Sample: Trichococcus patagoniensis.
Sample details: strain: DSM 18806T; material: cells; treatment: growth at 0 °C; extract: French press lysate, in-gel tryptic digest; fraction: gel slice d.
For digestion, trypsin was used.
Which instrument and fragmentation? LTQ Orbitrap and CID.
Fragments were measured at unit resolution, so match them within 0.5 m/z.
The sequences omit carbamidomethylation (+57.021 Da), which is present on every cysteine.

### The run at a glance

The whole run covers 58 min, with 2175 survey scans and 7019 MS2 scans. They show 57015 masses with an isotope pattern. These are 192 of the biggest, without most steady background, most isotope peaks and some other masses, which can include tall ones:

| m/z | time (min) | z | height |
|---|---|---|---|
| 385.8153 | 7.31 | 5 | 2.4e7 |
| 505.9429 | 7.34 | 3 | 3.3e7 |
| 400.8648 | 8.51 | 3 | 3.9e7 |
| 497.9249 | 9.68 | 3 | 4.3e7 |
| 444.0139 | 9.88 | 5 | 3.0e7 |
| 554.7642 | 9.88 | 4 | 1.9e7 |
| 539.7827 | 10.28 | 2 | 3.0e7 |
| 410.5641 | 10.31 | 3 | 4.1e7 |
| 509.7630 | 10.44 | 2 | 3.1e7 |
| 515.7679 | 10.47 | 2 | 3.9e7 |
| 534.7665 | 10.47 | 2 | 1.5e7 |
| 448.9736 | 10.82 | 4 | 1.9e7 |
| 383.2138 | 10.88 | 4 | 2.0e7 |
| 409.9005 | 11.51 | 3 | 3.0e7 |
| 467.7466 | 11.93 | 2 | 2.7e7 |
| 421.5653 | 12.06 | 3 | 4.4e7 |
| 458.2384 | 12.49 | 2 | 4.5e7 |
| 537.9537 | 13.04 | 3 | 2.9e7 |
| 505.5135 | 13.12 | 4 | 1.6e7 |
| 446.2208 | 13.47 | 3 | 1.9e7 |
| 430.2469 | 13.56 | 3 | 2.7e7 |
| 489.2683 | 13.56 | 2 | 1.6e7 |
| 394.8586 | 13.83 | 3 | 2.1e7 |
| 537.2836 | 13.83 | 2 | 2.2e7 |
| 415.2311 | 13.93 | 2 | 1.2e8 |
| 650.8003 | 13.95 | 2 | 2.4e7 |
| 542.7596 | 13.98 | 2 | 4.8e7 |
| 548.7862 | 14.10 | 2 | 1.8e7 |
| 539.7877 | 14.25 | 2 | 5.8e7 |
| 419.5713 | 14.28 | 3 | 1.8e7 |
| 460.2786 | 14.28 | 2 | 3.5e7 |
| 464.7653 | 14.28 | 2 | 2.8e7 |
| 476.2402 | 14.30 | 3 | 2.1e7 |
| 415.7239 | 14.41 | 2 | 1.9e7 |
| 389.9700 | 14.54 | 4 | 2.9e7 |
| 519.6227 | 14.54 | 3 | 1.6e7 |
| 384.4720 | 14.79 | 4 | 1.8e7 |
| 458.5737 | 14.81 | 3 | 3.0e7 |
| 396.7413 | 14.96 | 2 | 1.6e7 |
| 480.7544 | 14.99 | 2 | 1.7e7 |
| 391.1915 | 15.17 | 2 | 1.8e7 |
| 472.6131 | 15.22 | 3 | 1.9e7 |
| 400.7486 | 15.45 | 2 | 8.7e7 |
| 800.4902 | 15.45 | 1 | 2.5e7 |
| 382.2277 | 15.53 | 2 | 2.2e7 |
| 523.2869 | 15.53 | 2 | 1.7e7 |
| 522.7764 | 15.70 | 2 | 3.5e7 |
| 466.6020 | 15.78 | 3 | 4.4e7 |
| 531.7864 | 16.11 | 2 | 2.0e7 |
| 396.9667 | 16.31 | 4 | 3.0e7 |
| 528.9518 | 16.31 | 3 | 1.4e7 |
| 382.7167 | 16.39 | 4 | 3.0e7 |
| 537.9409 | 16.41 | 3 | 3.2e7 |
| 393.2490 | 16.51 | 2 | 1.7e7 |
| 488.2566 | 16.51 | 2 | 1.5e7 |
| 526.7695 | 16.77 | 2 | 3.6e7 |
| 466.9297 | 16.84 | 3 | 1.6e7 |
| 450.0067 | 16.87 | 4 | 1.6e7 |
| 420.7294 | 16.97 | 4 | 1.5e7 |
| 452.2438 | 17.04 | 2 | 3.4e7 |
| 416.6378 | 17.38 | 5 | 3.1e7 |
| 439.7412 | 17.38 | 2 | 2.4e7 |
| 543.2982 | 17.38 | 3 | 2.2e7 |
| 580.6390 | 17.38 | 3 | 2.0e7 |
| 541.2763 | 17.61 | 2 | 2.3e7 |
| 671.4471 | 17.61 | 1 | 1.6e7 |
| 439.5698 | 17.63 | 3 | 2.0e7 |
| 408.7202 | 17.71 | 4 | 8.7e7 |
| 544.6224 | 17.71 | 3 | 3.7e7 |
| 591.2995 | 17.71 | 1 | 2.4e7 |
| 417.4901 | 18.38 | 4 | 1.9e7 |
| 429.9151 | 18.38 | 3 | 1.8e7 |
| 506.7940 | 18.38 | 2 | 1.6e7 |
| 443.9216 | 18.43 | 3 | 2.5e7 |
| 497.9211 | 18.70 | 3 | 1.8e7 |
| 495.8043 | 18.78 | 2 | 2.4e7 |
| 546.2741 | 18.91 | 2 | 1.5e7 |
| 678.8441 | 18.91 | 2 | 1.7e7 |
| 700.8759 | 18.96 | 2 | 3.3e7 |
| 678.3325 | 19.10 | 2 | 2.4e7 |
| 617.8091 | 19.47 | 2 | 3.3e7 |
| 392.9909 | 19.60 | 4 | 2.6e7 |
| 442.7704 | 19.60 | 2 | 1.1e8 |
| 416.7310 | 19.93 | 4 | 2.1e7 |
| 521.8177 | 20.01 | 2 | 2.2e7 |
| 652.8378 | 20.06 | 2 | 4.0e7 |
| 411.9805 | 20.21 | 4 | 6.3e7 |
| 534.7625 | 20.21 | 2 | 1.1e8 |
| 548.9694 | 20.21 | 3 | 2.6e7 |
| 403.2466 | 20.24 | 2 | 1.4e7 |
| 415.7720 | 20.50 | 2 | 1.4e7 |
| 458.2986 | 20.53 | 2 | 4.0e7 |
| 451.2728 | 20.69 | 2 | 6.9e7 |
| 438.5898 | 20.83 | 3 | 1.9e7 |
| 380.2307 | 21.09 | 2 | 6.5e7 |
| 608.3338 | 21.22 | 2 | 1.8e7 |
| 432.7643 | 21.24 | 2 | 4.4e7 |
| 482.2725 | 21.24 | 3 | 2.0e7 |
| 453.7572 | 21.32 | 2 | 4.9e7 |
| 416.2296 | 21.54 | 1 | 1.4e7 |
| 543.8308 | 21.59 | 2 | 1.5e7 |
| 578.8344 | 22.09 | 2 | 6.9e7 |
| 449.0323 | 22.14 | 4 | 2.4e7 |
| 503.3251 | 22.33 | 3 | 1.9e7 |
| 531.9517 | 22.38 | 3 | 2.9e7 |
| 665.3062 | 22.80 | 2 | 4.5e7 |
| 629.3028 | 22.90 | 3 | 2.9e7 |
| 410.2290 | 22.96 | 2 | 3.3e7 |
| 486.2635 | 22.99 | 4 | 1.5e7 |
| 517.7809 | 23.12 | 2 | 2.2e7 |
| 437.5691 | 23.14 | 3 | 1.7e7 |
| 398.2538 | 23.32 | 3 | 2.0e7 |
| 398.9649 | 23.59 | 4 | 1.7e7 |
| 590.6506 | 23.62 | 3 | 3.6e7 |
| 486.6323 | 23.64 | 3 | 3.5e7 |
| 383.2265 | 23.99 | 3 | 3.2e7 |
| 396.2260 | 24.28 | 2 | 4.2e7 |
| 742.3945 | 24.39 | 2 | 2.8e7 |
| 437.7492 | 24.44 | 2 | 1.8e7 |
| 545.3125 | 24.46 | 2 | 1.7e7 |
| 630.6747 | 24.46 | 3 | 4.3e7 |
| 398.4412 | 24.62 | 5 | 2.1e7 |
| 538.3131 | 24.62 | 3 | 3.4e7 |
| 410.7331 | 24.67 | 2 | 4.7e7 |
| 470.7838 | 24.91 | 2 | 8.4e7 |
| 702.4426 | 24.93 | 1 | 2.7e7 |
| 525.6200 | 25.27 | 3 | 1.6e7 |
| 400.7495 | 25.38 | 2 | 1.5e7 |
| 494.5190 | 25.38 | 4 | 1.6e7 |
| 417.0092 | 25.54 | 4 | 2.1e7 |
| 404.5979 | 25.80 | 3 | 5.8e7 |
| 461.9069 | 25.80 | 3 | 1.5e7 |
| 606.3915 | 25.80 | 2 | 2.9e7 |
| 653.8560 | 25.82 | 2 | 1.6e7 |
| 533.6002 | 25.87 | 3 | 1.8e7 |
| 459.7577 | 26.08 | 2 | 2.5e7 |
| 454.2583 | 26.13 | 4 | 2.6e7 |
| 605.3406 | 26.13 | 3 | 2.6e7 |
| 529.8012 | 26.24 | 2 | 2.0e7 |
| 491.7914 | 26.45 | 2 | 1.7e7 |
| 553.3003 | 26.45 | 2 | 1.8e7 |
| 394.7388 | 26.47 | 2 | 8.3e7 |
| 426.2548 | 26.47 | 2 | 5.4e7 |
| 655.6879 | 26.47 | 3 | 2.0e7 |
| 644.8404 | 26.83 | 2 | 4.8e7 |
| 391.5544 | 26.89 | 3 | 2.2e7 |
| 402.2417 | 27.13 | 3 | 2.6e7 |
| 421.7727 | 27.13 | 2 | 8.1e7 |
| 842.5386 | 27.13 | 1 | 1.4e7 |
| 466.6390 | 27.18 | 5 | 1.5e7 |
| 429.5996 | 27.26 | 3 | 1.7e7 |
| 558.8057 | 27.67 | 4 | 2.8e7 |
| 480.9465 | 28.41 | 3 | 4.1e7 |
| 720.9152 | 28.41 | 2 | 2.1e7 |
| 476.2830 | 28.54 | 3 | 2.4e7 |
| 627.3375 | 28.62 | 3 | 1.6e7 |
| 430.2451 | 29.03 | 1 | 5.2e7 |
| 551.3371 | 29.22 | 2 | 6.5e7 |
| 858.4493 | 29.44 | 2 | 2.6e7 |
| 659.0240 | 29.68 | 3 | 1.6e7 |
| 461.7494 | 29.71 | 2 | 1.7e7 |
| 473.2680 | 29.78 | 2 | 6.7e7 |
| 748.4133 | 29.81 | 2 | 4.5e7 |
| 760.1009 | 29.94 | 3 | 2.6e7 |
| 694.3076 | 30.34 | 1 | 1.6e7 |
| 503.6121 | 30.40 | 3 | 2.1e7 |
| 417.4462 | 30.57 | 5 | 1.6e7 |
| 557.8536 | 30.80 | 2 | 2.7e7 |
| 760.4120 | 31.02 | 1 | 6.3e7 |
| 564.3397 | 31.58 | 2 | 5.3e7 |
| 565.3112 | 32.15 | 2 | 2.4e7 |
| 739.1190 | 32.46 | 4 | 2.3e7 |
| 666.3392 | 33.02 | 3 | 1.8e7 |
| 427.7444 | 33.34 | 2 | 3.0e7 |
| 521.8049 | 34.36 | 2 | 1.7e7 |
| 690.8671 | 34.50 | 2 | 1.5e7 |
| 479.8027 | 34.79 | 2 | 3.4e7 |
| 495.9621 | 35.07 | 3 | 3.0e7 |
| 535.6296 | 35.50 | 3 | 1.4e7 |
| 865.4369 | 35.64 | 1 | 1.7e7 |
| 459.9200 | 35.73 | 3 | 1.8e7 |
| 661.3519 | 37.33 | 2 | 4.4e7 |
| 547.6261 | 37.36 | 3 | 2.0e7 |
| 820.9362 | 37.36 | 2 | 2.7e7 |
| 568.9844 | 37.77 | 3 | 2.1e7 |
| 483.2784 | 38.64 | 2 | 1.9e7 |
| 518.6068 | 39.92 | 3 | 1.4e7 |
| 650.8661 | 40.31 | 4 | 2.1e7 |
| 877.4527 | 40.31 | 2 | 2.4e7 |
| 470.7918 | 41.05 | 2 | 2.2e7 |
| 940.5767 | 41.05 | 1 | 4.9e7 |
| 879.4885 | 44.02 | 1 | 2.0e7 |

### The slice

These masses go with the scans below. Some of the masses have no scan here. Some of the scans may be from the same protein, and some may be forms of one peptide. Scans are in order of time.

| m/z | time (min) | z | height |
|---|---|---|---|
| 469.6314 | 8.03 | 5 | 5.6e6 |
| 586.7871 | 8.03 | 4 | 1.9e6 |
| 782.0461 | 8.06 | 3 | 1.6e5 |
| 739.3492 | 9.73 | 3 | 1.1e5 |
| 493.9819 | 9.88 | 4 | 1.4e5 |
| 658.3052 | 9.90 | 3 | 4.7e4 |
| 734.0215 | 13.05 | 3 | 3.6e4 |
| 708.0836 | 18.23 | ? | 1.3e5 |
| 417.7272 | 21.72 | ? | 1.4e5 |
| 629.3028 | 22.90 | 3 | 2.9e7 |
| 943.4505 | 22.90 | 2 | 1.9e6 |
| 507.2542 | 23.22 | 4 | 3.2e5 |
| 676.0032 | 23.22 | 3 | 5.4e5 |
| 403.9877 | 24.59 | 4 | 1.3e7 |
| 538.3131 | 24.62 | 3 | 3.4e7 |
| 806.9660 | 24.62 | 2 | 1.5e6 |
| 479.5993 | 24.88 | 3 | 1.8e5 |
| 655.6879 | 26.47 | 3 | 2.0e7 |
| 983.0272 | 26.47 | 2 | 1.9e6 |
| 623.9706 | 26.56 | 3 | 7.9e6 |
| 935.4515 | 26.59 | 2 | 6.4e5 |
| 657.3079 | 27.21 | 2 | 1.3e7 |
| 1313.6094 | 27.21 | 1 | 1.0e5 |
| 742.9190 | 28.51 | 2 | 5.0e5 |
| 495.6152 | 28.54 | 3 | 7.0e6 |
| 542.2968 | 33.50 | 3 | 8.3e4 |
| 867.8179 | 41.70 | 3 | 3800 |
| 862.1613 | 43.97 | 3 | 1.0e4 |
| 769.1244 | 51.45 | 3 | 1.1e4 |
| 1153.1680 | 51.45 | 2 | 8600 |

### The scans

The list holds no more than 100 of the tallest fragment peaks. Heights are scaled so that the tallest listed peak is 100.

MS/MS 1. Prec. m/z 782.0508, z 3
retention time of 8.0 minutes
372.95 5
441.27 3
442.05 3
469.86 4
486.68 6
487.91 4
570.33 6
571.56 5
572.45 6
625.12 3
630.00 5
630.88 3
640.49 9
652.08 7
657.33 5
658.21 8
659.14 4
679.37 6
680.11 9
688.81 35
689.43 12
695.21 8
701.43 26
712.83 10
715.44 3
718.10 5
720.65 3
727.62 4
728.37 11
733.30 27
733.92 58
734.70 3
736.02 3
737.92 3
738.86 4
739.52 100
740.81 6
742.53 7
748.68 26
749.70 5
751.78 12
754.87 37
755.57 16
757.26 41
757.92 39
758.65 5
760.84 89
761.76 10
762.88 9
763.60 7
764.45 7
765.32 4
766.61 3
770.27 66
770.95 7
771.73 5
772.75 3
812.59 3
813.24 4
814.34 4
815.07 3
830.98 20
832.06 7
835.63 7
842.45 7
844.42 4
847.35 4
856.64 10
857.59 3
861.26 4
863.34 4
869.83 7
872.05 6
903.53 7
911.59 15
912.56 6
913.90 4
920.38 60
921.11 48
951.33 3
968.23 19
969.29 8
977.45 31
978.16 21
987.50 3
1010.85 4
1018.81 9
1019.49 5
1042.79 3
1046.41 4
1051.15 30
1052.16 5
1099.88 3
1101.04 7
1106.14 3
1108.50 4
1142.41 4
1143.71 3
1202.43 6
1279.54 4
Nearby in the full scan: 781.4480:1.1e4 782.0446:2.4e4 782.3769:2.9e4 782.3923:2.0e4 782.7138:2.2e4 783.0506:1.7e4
Identified fragments: 570.33 y5, 657.33 y6, 842.45 y8, 640.49 y13++, 688.81 y14++, 757.26 y15++, 920.38 y18++, 977.45 y19++, 1051.15 y20++, 701.43 y20+++, 968.23 b9, 1202.43 b11, 751.78 b15++, 680.11 y14-H2O++, 748.68 y15-H2O++, 911.59 y18-H2O++, 969.29 b9 M+1
Best match: GSVM(+15.99)NPNDHPHGGGEGKSPIGRK
Probability correct: 99%
Source protein: Large ribosomal subunit protein uL2 (rplB, A0A2T5IPC1)

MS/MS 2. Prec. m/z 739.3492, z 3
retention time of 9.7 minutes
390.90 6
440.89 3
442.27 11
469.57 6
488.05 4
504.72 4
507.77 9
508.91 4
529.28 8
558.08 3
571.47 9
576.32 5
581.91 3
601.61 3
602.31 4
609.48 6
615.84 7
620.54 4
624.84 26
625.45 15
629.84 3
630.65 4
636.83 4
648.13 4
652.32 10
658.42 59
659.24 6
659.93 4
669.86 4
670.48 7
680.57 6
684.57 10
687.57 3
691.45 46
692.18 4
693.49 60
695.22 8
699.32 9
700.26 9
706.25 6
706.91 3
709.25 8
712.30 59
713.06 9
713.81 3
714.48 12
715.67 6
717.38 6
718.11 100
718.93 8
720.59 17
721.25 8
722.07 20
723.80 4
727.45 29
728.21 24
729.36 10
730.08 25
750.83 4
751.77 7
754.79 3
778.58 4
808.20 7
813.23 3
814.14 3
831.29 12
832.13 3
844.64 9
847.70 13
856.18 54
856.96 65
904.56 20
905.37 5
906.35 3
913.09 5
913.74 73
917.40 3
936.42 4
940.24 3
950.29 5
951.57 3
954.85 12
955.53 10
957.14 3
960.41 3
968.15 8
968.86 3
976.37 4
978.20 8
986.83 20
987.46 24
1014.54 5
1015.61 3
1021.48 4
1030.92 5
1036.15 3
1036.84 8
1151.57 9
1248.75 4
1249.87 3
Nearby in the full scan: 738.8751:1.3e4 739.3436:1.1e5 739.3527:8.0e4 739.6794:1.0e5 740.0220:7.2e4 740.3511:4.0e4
Compared with scan 1, this peptide measures about 128.10 Da lighter. Moved by the same mass, divided by the ion's charge: that scan's y5 to 442.27 (y4 here), y6 to 529.28 (y5 here), y8 to 714.48 (y7 here), y13++ to 576.32 (y12++ here), y15++ to 693.49 (y14++ here).
Identified fragments: 442.27 y4, 529.28 y5, 714.48 y7, 1014.54 y11, 507.77 y11++, 1151.57 y12, 576.32 y12++, 1248.75 y13, 693.49 y14++, 856.18 y17++, 571.47 y17+++, 913.74 y18++, 986.83 y19++, 691.45 y20+++, 720.59 y21+++, 602.31 b6, 831.29 b8, 844.64 b17++, 684.57 y14-H2O++, 904.56 y18-H2O++, 699.32 b7-NH3, 624.84 y13++ or b19+++, 658.42 y19+++ or b13++, 715.67 y7 M+1, 832.13 b8 M+1, 1015.61 y11 M+1, 1249.87 y13 M+1
Best match: GSVM(+15.99)NPNDHPHGGGEGKSPIGR
Probability correct: 99%
Source protein: Large ribosomal subunit protein uL2 (rplB, A0A2T5IPC1)

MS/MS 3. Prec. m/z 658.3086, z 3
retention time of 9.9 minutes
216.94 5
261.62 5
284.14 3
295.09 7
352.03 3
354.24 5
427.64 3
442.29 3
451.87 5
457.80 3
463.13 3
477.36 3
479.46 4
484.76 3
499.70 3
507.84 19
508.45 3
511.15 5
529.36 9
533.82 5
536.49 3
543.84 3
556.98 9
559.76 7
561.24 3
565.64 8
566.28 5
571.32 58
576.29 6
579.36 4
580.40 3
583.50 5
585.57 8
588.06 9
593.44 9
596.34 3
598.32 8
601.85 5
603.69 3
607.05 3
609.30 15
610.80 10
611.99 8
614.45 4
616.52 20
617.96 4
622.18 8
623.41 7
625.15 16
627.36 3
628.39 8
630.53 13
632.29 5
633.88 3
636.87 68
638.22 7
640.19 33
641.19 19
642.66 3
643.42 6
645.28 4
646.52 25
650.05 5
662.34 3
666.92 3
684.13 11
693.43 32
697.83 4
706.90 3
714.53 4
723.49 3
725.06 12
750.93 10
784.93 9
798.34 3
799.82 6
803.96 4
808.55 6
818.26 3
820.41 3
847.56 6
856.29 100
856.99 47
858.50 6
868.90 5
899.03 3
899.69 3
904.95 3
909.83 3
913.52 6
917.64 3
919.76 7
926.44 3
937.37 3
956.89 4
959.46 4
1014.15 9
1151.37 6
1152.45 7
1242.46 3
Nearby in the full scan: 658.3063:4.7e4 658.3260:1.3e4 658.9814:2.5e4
Relative to scan 2, the neutral mass is about 243.12 Da lighter. The peaks in common include that scan's y5, y11, y11++, y12, y12++, y14++, y17++ and y17+++. Shifted by that mass: scan 2's b8 to 588.06 (b5 here).
Identified fragments: 529.36 y5, 1014.15 y11, 507.84 y11++, 1151.37 y12, 576.29 y12++, 625.15 y13++, 693.43 y14++, 750.93 y15++, 856.29 y17++, 571.32 y17+++, 609.30 y18+++, 588.06 b5, 725.06 b6, 565.64 b11++, 630.53 b12++, 640.19 y6-NH3, 684.13 y14-H2O++, 556.98 b11-H2O++ or b11-NH3++
Best match: M(+15.99)NPNDHPHGGGEGKSPIGR
Probability correct: 99%
Source protein: Large ribosomal subunit protein uL2 (rplB, A0A2T5IPC1)

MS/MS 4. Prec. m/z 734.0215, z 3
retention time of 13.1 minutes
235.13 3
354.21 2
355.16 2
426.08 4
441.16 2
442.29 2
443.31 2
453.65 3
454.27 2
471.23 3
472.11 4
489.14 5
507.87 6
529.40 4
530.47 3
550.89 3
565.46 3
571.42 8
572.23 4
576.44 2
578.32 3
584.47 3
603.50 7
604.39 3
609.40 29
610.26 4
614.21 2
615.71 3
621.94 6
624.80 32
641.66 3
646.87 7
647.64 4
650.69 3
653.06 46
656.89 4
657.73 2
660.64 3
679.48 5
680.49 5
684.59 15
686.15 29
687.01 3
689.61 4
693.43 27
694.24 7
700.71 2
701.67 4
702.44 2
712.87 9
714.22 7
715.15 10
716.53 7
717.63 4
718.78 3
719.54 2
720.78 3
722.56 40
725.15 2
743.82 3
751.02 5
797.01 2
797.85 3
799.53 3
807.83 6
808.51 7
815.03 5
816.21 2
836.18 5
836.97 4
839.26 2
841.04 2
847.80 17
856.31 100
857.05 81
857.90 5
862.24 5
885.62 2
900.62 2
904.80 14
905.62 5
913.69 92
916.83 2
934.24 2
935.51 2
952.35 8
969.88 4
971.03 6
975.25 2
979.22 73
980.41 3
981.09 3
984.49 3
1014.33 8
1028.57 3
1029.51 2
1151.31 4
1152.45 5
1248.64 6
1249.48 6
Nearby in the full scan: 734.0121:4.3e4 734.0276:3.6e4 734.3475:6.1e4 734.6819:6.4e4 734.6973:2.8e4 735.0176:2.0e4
Compared with scan 2, the neutral mass is about 15.98 Da lighter. Shared peaks include that scan's y7, y11, y14++, y17++, y17+++ and y18++. Moved by the same mass, divided by the ion's charge: that scan's y19++ to 979.22, y20+++ to 686.15, y21+++ to 715.15.
Identified fragments: 714.22 y7, 1014.33 y11, 624.80 y13++, 693.43 y14++, 856.31 y17++, 571.42 y17+++, 913.69 y18++, 609.40 y18+++, 979.22 y19++, 653.06 y19+++, 686.15 y20+++, 715.15 y21+++, 489.14 b5, 952.35 b9, 684.59 y14-H2O++ or y14-NH3++, 847.80 y17-NH3++ or y17-H2O++, 904.80 y18-NH3++ or y18-H2O++
Best match: GSVMNPNDHPHGGGEGKSPIGR
Probability correct: 99%
Source protein: Large ribosomal subunit protein uL2 (rplB, A0A2T5IPC1)

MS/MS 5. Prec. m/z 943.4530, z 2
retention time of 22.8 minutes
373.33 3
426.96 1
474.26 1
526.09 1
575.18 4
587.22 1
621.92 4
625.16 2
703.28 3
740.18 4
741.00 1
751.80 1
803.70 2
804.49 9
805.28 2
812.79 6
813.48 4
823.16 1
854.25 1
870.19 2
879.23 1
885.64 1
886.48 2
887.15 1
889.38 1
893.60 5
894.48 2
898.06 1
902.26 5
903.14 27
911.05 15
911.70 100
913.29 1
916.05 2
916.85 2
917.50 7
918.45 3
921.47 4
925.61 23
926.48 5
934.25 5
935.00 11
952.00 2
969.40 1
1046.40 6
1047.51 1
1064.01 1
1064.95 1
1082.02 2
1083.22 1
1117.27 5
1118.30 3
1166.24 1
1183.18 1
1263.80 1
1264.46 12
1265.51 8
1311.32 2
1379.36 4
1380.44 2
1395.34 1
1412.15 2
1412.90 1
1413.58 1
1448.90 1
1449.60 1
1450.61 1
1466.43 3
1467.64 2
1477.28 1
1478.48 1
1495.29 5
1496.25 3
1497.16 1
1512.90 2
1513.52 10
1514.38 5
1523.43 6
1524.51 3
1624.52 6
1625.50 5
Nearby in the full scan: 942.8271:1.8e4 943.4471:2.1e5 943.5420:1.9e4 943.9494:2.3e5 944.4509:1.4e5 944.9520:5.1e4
Identified fragments: 575.18 y5, 703.28 y6, 804.49 y7, 917.50 y8, 1046.40 y9, 1117.27 y10, 1264.46 y11, 1379.36 y12, 1466.43 y13, 1523.43 y14, 1624.52 y15, 812.79 y15++, 621.92 b6, 1311.32 b12, 1513.52 b14, 934.25 precursor-H2O++, 918.45 y8 M+1, 1047.51 y9 M+1, 1118.30 y10 M+1, 1265.51 y11 M+1, 1380.44 y12 M+1, 1514.38 b14 M+1, 1524.51 y14 M+1, 1625.50 y15 M+1
Best match: NM(+15.99)TGSDFAEITKTTPEK
Probability correct: 99%
Source protein: Large ribosomal subunit protein uL2 (rplB, A0A2T5IPC1)

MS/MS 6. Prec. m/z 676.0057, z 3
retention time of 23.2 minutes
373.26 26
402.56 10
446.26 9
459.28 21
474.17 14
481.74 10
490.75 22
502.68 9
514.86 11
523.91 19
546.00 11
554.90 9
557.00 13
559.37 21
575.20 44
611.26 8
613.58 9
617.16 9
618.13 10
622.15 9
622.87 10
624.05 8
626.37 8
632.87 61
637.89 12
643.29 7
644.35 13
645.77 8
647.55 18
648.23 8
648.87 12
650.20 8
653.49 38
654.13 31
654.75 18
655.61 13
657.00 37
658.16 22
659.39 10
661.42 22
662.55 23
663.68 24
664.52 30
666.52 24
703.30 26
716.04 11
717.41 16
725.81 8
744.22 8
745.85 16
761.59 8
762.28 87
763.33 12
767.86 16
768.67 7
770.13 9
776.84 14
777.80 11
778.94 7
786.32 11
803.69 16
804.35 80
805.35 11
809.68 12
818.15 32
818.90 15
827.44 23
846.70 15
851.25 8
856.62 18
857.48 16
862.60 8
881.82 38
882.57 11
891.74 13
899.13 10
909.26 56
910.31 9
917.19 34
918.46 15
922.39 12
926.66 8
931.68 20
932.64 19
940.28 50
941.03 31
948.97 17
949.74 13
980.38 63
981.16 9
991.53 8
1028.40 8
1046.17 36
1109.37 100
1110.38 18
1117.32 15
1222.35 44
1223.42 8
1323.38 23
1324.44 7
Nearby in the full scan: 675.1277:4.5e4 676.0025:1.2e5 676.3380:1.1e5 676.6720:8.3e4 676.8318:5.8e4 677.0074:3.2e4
Against scan 5, the neutral mass is about 140.10 Da heavier. The peaks in common include that scan's y5, y6, y7 and y8.
Identified fragments: 474.17 y4, 575.20 y5, 703.30 y6, 804.35 y7, 917.19 y8, 523.91 y9++, 559.37 y10++, 632.87 y11++, 909.26 b8, 980.38 b9, 490.75 b9++, 1109.37 b10, 1222.35 b11, 1323.38 b12, 662.55 b12++, 776.84 b14++, 827.44 b15++, 940.28 b17++, 786.32 y7-H2O, 744.22 b7-H2O, 373.26 y3 or y10+++, 762.28 b7 or y14++, 805.35 y7 M+1, 910.31 b8 M+1, 1110.38 b10 M+1, 1223.42 b11 M+1, 1324.44 b12 M+1
Best match: RNMTGSDFAEITKTTPEK
Probability correct: 99%
Source protein: Large ribosomal subunit protein uL2 (rplB, A0A2T5IPC1)

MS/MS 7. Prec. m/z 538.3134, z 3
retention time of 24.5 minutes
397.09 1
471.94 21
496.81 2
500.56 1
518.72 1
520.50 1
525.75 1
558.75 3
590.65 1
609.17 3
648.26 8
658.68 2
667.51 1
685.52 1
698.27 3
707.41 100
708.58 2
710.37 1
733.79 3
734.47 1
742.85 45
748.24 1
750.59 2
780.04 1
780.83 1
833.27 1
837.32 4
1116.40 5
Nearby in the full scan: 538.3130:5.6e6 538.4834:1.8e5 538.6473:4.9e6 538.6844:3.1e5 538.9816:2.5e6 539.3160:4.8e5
Identified fragments: 648.26 y6, 1116.40 y10, 609.17 y11++, 707.41 y13++, 471.94 y13+++, 742.85 y14++, 837.32 b8, 698.27 y13-H2O++
Best match: KAPVTPWGKPALGYK
Probability correct: 99%
Source protein: Large ribosomal subunit protein uL2 (rplB, A0A2T5IPC1)

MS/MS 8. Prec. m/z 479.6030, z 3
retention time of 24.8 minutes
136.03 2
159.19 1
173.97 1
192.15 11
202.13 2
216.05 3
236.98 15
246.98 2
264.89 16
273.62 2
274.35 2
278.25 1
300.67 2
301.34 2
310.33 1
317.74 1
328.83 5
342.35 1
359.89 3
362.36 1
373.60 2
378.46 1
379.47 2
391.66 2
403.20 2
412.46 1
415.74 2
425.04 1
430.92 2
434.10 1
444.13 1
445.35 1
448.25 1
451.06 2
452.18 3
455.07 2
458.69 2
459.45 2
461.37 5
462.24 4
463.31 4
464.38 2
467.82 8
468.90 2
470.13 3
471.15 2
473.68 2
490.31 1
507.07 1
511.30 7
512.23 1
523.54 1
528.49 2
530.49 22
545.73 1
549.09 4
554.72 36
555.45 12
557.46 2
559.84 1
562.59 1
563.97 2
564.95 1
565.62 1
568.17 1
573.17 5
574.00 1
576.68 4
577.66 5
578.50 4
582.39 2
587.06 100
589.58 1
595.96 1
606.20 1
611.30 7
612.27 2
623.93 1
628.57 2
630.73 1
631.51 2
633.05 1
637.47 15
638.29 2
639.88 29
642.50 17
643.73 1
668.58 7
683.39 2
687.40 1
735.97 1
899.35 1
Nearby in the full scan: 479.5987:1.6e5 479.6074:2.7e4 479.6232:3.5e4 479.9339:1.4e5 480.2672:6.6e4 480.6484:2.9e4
Identified fragments: 274.35 y2, 530.49 y9++, 587.06 y10++, 637.47 y11++, 264.89 b2, 236.98 a2
Best match: YTLVRLNSSEVR
Probability correct: 99%
Source protein: Large ribosomal subunit protein uL2 (rplB, A0A2T5IPC1)

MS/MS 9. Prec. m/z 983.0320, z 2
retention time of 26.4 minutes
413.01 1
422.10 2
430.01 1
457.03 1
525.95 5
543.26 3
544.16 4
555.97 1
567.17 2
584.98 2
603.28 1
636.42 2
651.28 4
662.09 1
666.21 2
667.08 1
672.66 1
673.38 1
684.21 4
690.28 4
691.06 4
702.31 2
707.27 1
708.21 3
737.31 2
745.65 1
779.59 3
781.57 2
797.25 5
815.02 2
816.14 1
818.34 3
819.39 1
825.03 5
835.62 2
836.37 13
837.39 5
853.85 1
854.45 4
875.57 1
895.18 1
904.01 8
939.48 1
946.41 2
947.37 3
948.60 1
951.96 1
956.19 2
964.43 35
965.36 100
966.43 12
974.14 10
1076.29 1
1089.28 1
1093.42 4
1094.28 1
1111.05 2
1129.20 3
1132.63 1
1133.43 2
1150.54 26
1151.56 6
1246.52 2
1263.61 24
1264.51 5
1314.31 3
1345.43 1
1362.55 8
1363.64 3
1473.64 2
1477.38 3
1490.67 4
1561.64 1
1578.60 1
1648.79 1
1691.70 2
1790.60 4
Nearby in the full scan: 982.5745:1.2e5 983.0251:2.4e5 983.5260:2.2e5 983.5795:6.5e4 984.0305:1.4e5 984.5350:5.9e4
Identified fragments: 651.28 y5, 836.37 y7, 965.36 y8, 1093.42 y9, 1150.54 y10, 1263.61 y11, 1362.55 y12, 1490.67 y13, 825.03 y15++, 904.01 y17++, 1578.60 b16, 1691.70 b17, 818.34 y7-H2O, 947.37 y8-H2O, 1133.43 y10-NH3, 584.98 b7-H2O, 684.21 b8-H2O, 797.25 b9-H2O, 974.14 precursor-H2O++, 837.39 y7 M+1, 966.43 y8 M+1, 1094.28 y9 M+1, 1151.56 y10 M+1, 1264.51 y11 M+1, 1363.64 y12 M+1
Best match: SAGTSAQVLGQEGKYTLVR
Probability correct: 99%
Source protein: Large ribosomal subunit protein uL2 (rplB, A0A2T5IPC1)

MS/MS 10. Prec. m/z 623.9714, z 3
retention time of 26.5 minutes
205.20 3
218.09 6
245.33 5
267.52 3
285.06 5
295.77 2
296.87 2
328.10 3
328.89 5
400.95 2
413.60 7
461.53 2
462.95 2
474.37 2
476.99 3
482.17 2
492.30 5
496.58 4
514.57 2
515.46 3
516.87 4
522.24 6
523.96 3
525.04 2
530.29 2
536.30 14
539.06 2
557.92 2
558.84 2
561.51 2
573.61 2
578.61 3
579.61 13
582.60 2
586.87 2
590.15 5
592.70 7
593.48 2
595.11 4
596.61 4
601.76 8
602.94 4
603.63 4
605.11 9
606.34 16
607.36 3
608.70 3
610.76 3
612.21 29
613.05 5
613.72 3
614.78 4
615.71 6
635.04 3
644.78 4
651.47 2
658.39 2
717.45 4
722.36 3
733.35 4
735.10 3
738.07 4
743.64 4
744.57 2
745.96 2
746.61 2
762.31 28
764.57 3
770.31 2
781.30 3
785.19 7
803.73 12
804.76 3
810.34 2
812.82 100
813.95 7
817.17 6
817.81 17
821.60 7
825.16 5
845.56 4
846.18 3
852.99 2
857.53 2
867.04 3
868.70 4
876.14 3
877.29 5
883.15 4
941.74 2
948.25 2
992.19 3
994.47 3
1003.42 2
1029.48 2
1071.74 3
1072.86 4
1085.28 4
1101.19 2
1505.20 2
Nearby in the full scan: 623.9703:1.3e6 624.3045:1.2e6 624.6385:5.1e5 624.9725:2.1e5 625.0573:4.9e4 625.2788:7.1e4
Identified fragments: 474.37 y4, 523.96 y9++, 762.31 y14++, 812.82 y15++, 606.34 b6, 536.30 y15-H2O+++, 218.09 a2, 607.36 b6 M+1
Best match: NMTGSDFAEITKTTPEK
Probability correct: 90%
Source protein: Large ribosomal subunit protein uL2 (rplB, A0A2T5IPC1)

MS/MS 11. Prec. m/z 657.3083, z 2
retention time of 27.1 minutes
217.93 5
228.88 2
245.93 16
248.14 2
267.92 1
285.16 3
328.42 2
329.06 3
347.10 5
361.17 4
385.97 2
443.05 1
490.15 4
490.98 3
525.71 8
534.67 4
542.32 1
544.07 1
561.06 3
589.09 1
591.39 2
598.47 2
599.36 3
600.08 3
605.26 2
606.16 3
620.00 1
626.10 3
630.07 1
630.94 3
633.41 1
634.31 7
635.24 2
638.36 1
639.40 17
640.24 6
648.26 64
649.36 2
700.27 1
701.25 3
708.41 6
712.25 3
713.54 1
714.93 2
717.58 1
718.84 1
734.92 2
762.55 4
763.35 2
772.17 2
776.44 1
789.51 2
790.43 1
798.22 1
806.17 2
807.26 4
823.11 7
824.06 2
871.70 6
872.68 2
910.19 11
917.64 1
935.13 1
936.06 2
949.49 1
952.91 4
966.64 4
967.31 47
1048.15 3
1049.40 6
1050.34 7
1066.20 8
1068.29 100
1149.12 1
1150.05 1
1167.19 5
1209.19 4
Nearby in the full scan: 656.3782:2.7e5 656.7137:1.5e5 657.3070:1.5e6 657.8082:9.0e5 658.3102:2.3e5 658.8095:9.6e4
Identified fragments: 248.14 y2, 361.17 y3, 490.15 y4, 561.06 y5, 708.41 y6, 823.11 y7, 910.19 y8, 967.31 y9, 1068.29 y10, 534.67 y10++, 600.08 y11++, 245.93 b2, 347.10 b3, 606.16 b6, 1066.20 b10, 1167.19 b11, 1050.34 y10-H2O, 329.06 b3-H2O, 807.26 b8-NH3, 1048.15 b10-H2O, 217.93 a2, 648.26 precursor-H2O++
Best match: NMTGSDFAEITK
Probability correct: 99%
Source protein: Large ribosomal subunit protein uL2 (rplB, A0A2T5IPC1)

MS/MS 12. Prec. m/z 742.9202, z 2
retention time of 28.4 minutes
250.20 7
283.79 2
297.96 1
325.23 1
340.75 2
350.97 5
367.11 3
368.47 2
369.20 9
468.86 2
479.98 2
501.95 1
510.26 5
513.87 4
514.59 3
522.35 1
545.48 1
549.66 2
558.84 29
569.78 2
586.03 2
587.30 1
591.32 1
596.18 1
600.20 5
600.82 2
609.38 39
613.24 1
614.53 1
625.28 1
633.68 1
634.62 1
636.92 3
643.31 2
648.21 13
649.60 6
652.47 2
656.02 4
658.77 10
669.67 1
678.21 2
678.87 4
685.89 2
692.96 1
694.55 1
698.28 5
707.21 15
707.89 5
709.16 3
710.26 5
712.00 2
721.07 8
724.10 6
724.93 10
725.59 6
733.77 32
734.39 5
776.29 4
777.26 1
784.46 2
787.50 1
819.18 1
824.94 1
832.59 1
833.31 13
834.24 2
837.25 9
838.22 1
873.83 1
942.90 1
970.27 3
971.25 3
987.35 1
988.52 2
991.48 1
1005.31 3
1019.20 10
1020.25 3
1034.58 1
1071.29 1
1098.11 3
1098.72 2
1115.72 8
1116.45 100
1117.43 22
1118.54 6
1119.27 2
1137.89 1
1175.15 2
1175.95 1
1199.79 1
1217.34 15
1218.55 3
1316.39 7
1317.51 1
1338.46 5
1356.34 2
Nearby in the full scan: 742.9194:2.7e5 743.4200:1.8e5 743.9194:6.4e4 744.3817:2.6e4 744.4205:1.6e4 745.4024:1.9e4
Against scan 7, this peptide measures about 128.09 Da lighter. Recurring here: scan 7's y6, y10, y11++ and y13++. Moved by the same mass: that scan's b8 to 709.16 (b7 here).
Identified fragments: 367.11 y3, 648.21 y6, 776.29 y7, 833.31 y8, 1019.20 y9, 510.26 y9++, 1116.45 y10, 558.84 y10++, 1217.34 y11, 609.38 y11++, 658.77 y12++, 707.21 y13++, 369.20 b4, 709.16 b7, 837.25 b8, 1005.31 b10, 1338.46 b13, 350.97 b4-H2O, 733.77 precursor-H2O++, 777.26 y7 M+1, 834.24 y8 M+1, 838.22 b8 M+1, 1020.25 y9 M+1, 1117.43 y10 M+1
Best match: APVTPWGKPALGYK
Probability correct: 99%
Source protein: Large ribosomal subunit protein uL2 (rplB, A0A2T5IPC1)

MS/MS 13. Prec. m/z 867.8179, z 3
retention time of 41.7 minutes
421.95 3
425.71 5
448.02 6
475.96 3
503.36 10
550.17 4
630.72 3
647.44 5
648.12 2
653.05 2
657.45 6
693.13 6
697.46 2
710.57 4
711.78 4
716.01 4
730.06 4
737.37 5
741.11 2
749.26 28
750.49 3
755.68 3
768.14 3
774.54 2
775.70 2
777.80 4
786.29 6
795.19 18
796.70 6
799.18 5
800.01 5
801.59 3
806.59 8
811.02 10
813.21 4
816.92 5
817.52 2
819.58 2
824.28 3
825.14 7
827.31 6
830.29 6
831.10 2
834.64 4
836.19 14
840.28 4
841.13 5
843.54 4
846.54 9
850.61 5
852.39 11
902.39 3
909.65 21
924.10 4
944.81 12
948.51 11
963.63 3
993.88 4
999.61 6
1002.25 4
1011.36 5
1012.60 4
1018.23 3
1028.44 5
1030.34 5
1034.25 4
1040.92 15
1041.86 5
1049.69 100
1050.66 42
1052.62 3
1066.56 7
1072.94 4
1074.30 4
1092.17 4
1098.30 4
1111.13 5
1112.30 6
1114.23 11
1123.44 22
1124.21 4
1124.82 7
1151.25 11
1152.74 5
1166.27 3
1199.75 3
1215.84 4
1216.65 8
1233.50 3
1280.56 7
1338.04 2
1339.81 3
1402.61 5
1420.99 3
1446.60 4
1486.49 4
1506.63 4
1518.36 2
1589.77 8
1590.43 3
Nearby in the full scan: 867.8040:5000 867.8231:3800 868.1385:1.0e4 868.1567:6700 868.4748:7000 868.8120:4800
Identified fragments: 697.46 y13++, 1589.77 y15, 795.19 y15++, 852.39 y16++, 909.65 y17++, 944.81 y18++, 1049.69 y20++, 1123.44 y21++, 503.36 b5, 1151.25 b22++
Best match: IGNAM(+15.99)PLAN(+0.98)IPVGTVIHNIETKPGK
Probability correct: 30%
Runners-up: IGNAM(+15.99)PLANIPVGTVIHNIETKPGK isolated at M+1, probability 20%
Source protein: Large ribosomal subunit protein uL2 (rplB, A0A2T5IPC1), if the peptide is right

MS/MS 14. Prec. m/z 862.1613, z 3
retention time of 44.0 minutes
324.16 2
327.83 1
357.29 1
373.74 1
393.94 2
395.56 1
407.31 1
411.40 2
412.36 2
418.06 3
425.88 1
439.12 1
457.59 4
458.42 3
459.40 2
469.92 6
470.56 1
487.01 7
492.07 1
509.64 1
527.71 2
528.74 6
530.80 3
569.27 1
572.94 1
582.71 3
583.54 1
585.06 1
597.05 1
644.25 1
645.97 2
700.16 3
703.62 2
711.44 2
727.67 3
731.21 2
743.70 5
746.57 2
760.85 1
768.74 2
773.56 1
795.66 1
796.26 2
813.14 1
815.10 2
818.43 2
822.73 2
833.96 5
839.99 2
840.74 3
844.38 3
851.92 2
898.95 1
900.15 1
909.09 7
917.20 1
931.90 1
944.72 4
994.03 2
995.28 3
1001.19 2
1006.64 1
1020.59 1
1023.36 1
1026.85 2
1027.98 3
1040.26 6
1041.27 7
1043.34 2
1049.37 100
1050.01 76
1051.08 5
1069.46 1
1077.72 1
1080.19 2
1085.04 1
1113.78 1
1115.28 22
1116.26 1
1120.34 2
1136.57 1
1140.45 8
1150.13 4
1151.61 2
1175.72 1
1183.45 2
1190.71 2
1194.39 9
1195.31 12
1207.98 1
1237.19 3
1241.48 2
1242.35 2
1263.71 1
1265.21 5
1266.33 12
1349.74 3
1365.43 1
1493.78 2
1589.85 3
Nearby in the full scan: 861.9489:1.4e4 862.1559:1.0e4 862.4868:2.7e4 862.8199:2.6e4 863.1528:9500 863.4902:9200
Identified fragments: 1589.85 y15, 909.09 y17++, 944.72 y18++, 1001.19 y19++, 1049.37 y20++, 1115.28 y21++, 1349.74 b14, 1027.98 b20++
Best match: IGNAMPLANIPVGTVIHNIETKPGK
Probability correct: 90%
Source protein: Large ribosomal subunit protein uL2 (rplB, A0A2T5IPC1)

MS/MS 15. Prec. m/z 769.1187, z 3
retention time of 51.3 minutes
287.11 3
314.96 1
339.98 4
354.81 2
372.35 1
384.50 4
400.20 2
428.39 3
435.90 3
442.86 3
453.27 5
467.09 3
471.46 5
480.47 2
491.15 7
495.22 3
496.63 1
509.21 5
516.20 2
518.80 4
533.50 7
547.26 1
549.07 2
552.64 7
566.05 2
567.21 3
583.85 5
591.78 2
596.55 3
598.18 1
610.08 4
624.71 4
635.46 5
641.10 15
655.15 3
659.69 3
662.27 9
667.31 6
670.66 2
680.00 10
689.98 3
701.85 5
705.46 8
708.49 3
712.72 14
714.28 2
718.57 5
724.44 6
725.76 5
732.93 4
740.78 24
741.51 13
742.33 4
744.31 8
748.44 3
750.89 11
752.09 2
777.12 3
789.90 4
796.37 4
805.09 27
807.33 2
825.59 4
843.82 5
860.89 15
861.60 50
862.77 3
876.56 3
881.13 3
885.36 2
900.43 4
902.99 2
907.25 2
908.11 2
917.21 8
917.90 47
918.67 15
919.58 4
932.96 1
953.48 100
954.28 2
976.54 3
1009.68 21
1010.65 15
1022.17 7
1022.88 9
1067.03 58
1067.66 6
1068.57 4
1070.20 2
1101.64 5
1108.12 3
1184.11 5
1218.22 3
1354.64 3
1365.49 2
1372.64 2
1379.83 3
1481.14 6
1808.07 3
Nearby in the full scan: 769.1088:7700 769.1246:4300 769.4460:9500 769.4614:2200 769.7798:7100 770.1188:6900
Identified fragments: 428.39 y4, 552.64 y10++, 610.08 y11++, 659.69 y12++, 740.78 y13++, 805.09 y14++, 861.60 y15++, 917.90 y16++, 953.48 y17++, 1067.03 y19++, 287.11 b3, 400.20 b4, 825.59 b8, 1372.64 b13, 750.89 b14++, 453.27 b5-H2O, 1022.88 b19-H2O++
Best match: TANIALIQYVDGIKTYIIAPK
Probability correct: 99%
Source protein: Large ribosomal subunit protein uL2 (rplB, A0A2T5IPC1)

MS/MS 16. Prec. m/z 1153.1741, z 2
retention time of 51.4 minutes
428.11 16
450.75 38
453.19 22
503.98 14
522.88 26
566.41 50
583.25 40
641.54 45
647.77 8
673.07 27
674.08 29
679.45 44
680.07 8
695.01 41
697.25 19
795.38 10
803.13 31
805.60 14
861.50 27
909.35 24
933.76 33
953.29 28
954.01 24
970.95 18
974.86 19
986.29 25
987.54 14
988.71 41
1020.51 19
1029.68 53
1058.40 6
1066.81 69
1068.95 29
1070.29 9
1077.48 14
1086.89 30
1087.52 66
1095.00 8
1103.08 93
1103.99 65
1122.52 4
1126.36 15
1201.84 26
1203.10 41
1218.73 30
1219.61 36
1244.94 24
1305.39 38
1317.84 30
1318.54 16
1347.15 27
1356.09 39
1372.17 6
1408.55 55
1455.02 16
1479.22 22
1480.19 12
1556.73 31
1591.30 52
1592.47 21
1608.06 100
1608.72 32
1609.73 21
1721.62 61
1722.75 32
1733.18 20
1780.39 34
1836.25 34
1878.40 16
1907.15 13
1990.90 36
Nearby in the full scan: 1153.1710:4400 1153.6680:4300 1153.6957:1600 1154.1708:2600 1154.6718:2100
Identified fragments: 428.11 y4, 805.60 y7, 933.76 y8, 1218.73 y11, 1317.84 y12, 1608.72 y14, 861.50 y15++, 954.01 y17++, 1103.08 y20++, 697.25 b7, 988.71 b9, 1087.52 b10, 1201.84 y11-NH3, 909.35 y16-H2O++, 1058.40 y19-H2O++, 453.19 b5-H2O, 566.41 b6-H2O, 679.45 b7-H2O, 1609.73 y14 M+1
Best match: TANIALIQYVDGIKTYIIAPK
Probability correct: 99%
Source protein: Large ribosomal subunit protein uL2 (rplB, A0A2T5IPC1)

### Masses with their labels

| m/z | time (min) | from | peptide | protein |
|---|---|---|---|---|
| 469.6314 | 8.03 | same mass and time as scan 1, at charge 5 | GSVM(+15.99)NPNDHPHGGGEGKSPIGRK | rplB |
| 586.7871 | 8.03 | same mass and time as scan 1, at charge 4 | GSVM(+15.99)NPNDHPHGGGEGKSPIGRK | rplB |
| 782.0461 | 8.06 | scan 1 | GSVM(+15.99)NPNDHPHGGGEGKSPIGRK | rplB |
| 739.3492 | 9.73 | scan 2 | GSVM(+15.99)NPNDHPHGGGEGKSPIGR | rplB |
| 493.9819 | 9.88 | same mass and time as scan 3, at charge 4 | M(+15.99)NPNDHPHGGGEGKSPIGR | rplB |
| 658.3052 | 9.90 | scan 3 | M(+15.99)NPNDHPHGGGEGKSPIGR | rplB |
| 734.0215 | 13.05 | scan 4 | GSVMNPNDHPHGGGEGKSPIGR | rplB |
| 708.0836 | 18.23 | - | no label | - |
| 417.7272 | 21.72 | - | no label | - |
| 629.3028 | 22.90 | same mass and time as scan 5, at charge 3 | NM(+15.99)TGSDFAEITKTTPEK | rplB |
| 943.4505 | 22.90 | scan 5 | NM(+15.99)TGSDFAEITKTTPEK | rplB |
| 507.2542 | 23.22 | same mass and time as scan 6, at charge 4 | RNMTGSDFAEITKTTPEK | rplB |
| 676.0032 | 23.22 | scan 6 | RNMTGSDFAEITKTTPEK | rplB |
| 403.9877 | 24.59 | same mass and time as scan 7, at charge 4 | KAPVTPWGKPALGYK | rplB |
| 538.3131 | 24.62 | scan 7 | KAPVTPWGKPALGYK | rplB |
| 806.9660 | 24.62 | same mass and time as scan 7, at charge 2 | KAPVTPWGKPALGYK | rplB |
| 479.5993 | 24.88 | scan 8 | YTLVRLNSSEVR | rplB |
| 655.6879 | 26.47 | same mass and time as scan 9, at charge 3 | SAGTSAQVLGQEGKYTLVR | rplB |
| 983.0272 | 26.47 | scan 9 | SAGTSAQVLGQEGKYTLVR | rplB |
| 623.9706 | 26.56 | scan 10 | NMTGSDFAEITKTTPEK | rplB |
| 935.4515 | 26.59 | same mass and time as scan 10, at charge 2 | NMTGSDFAEITKTTPEK | rplB |
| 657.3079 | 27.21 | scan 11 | NMTGSDFAEITK | rplB |
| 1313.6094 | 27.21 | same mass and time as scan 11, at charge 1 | NMTGSDFAEITK | rplB |
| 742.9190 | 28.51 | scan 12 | APVTPWGKPALGYK | rplB |
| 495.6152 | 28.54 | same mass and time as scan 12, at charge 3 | APVTPWGKPALGYK | rplB |
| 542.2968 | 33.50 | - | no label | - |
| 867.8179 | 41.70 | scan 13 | IGNAM(+15.99)PLAN(+0.98)IPVGTVIHNIETKPGK (only a guess) | rplB, if the peptide is right |
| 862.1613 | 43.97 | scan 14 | IGNAMPLANIPVGTVIHNIETKPGK | rplB |
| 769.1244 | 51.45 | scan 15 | TANIALIQYVDGIKTYIIAPK | rplB |
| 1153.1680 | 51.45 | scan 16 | TANIALIQYVDGIKTYIIAPK | rplB |

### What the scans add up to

- Scans 1, 2, 3, 4, 5, 6, 7, 8, 9, 10, 11, 12, 14, 15 and 16: 12 peptides of Large ribosomal subunit protein uL2 (rplB, A0A2T5IPC1). These scans cover residues 14-31, 88-108, 126-150, 157-182 and 222-258 of its 276 residues. Scan 13 may belong here too.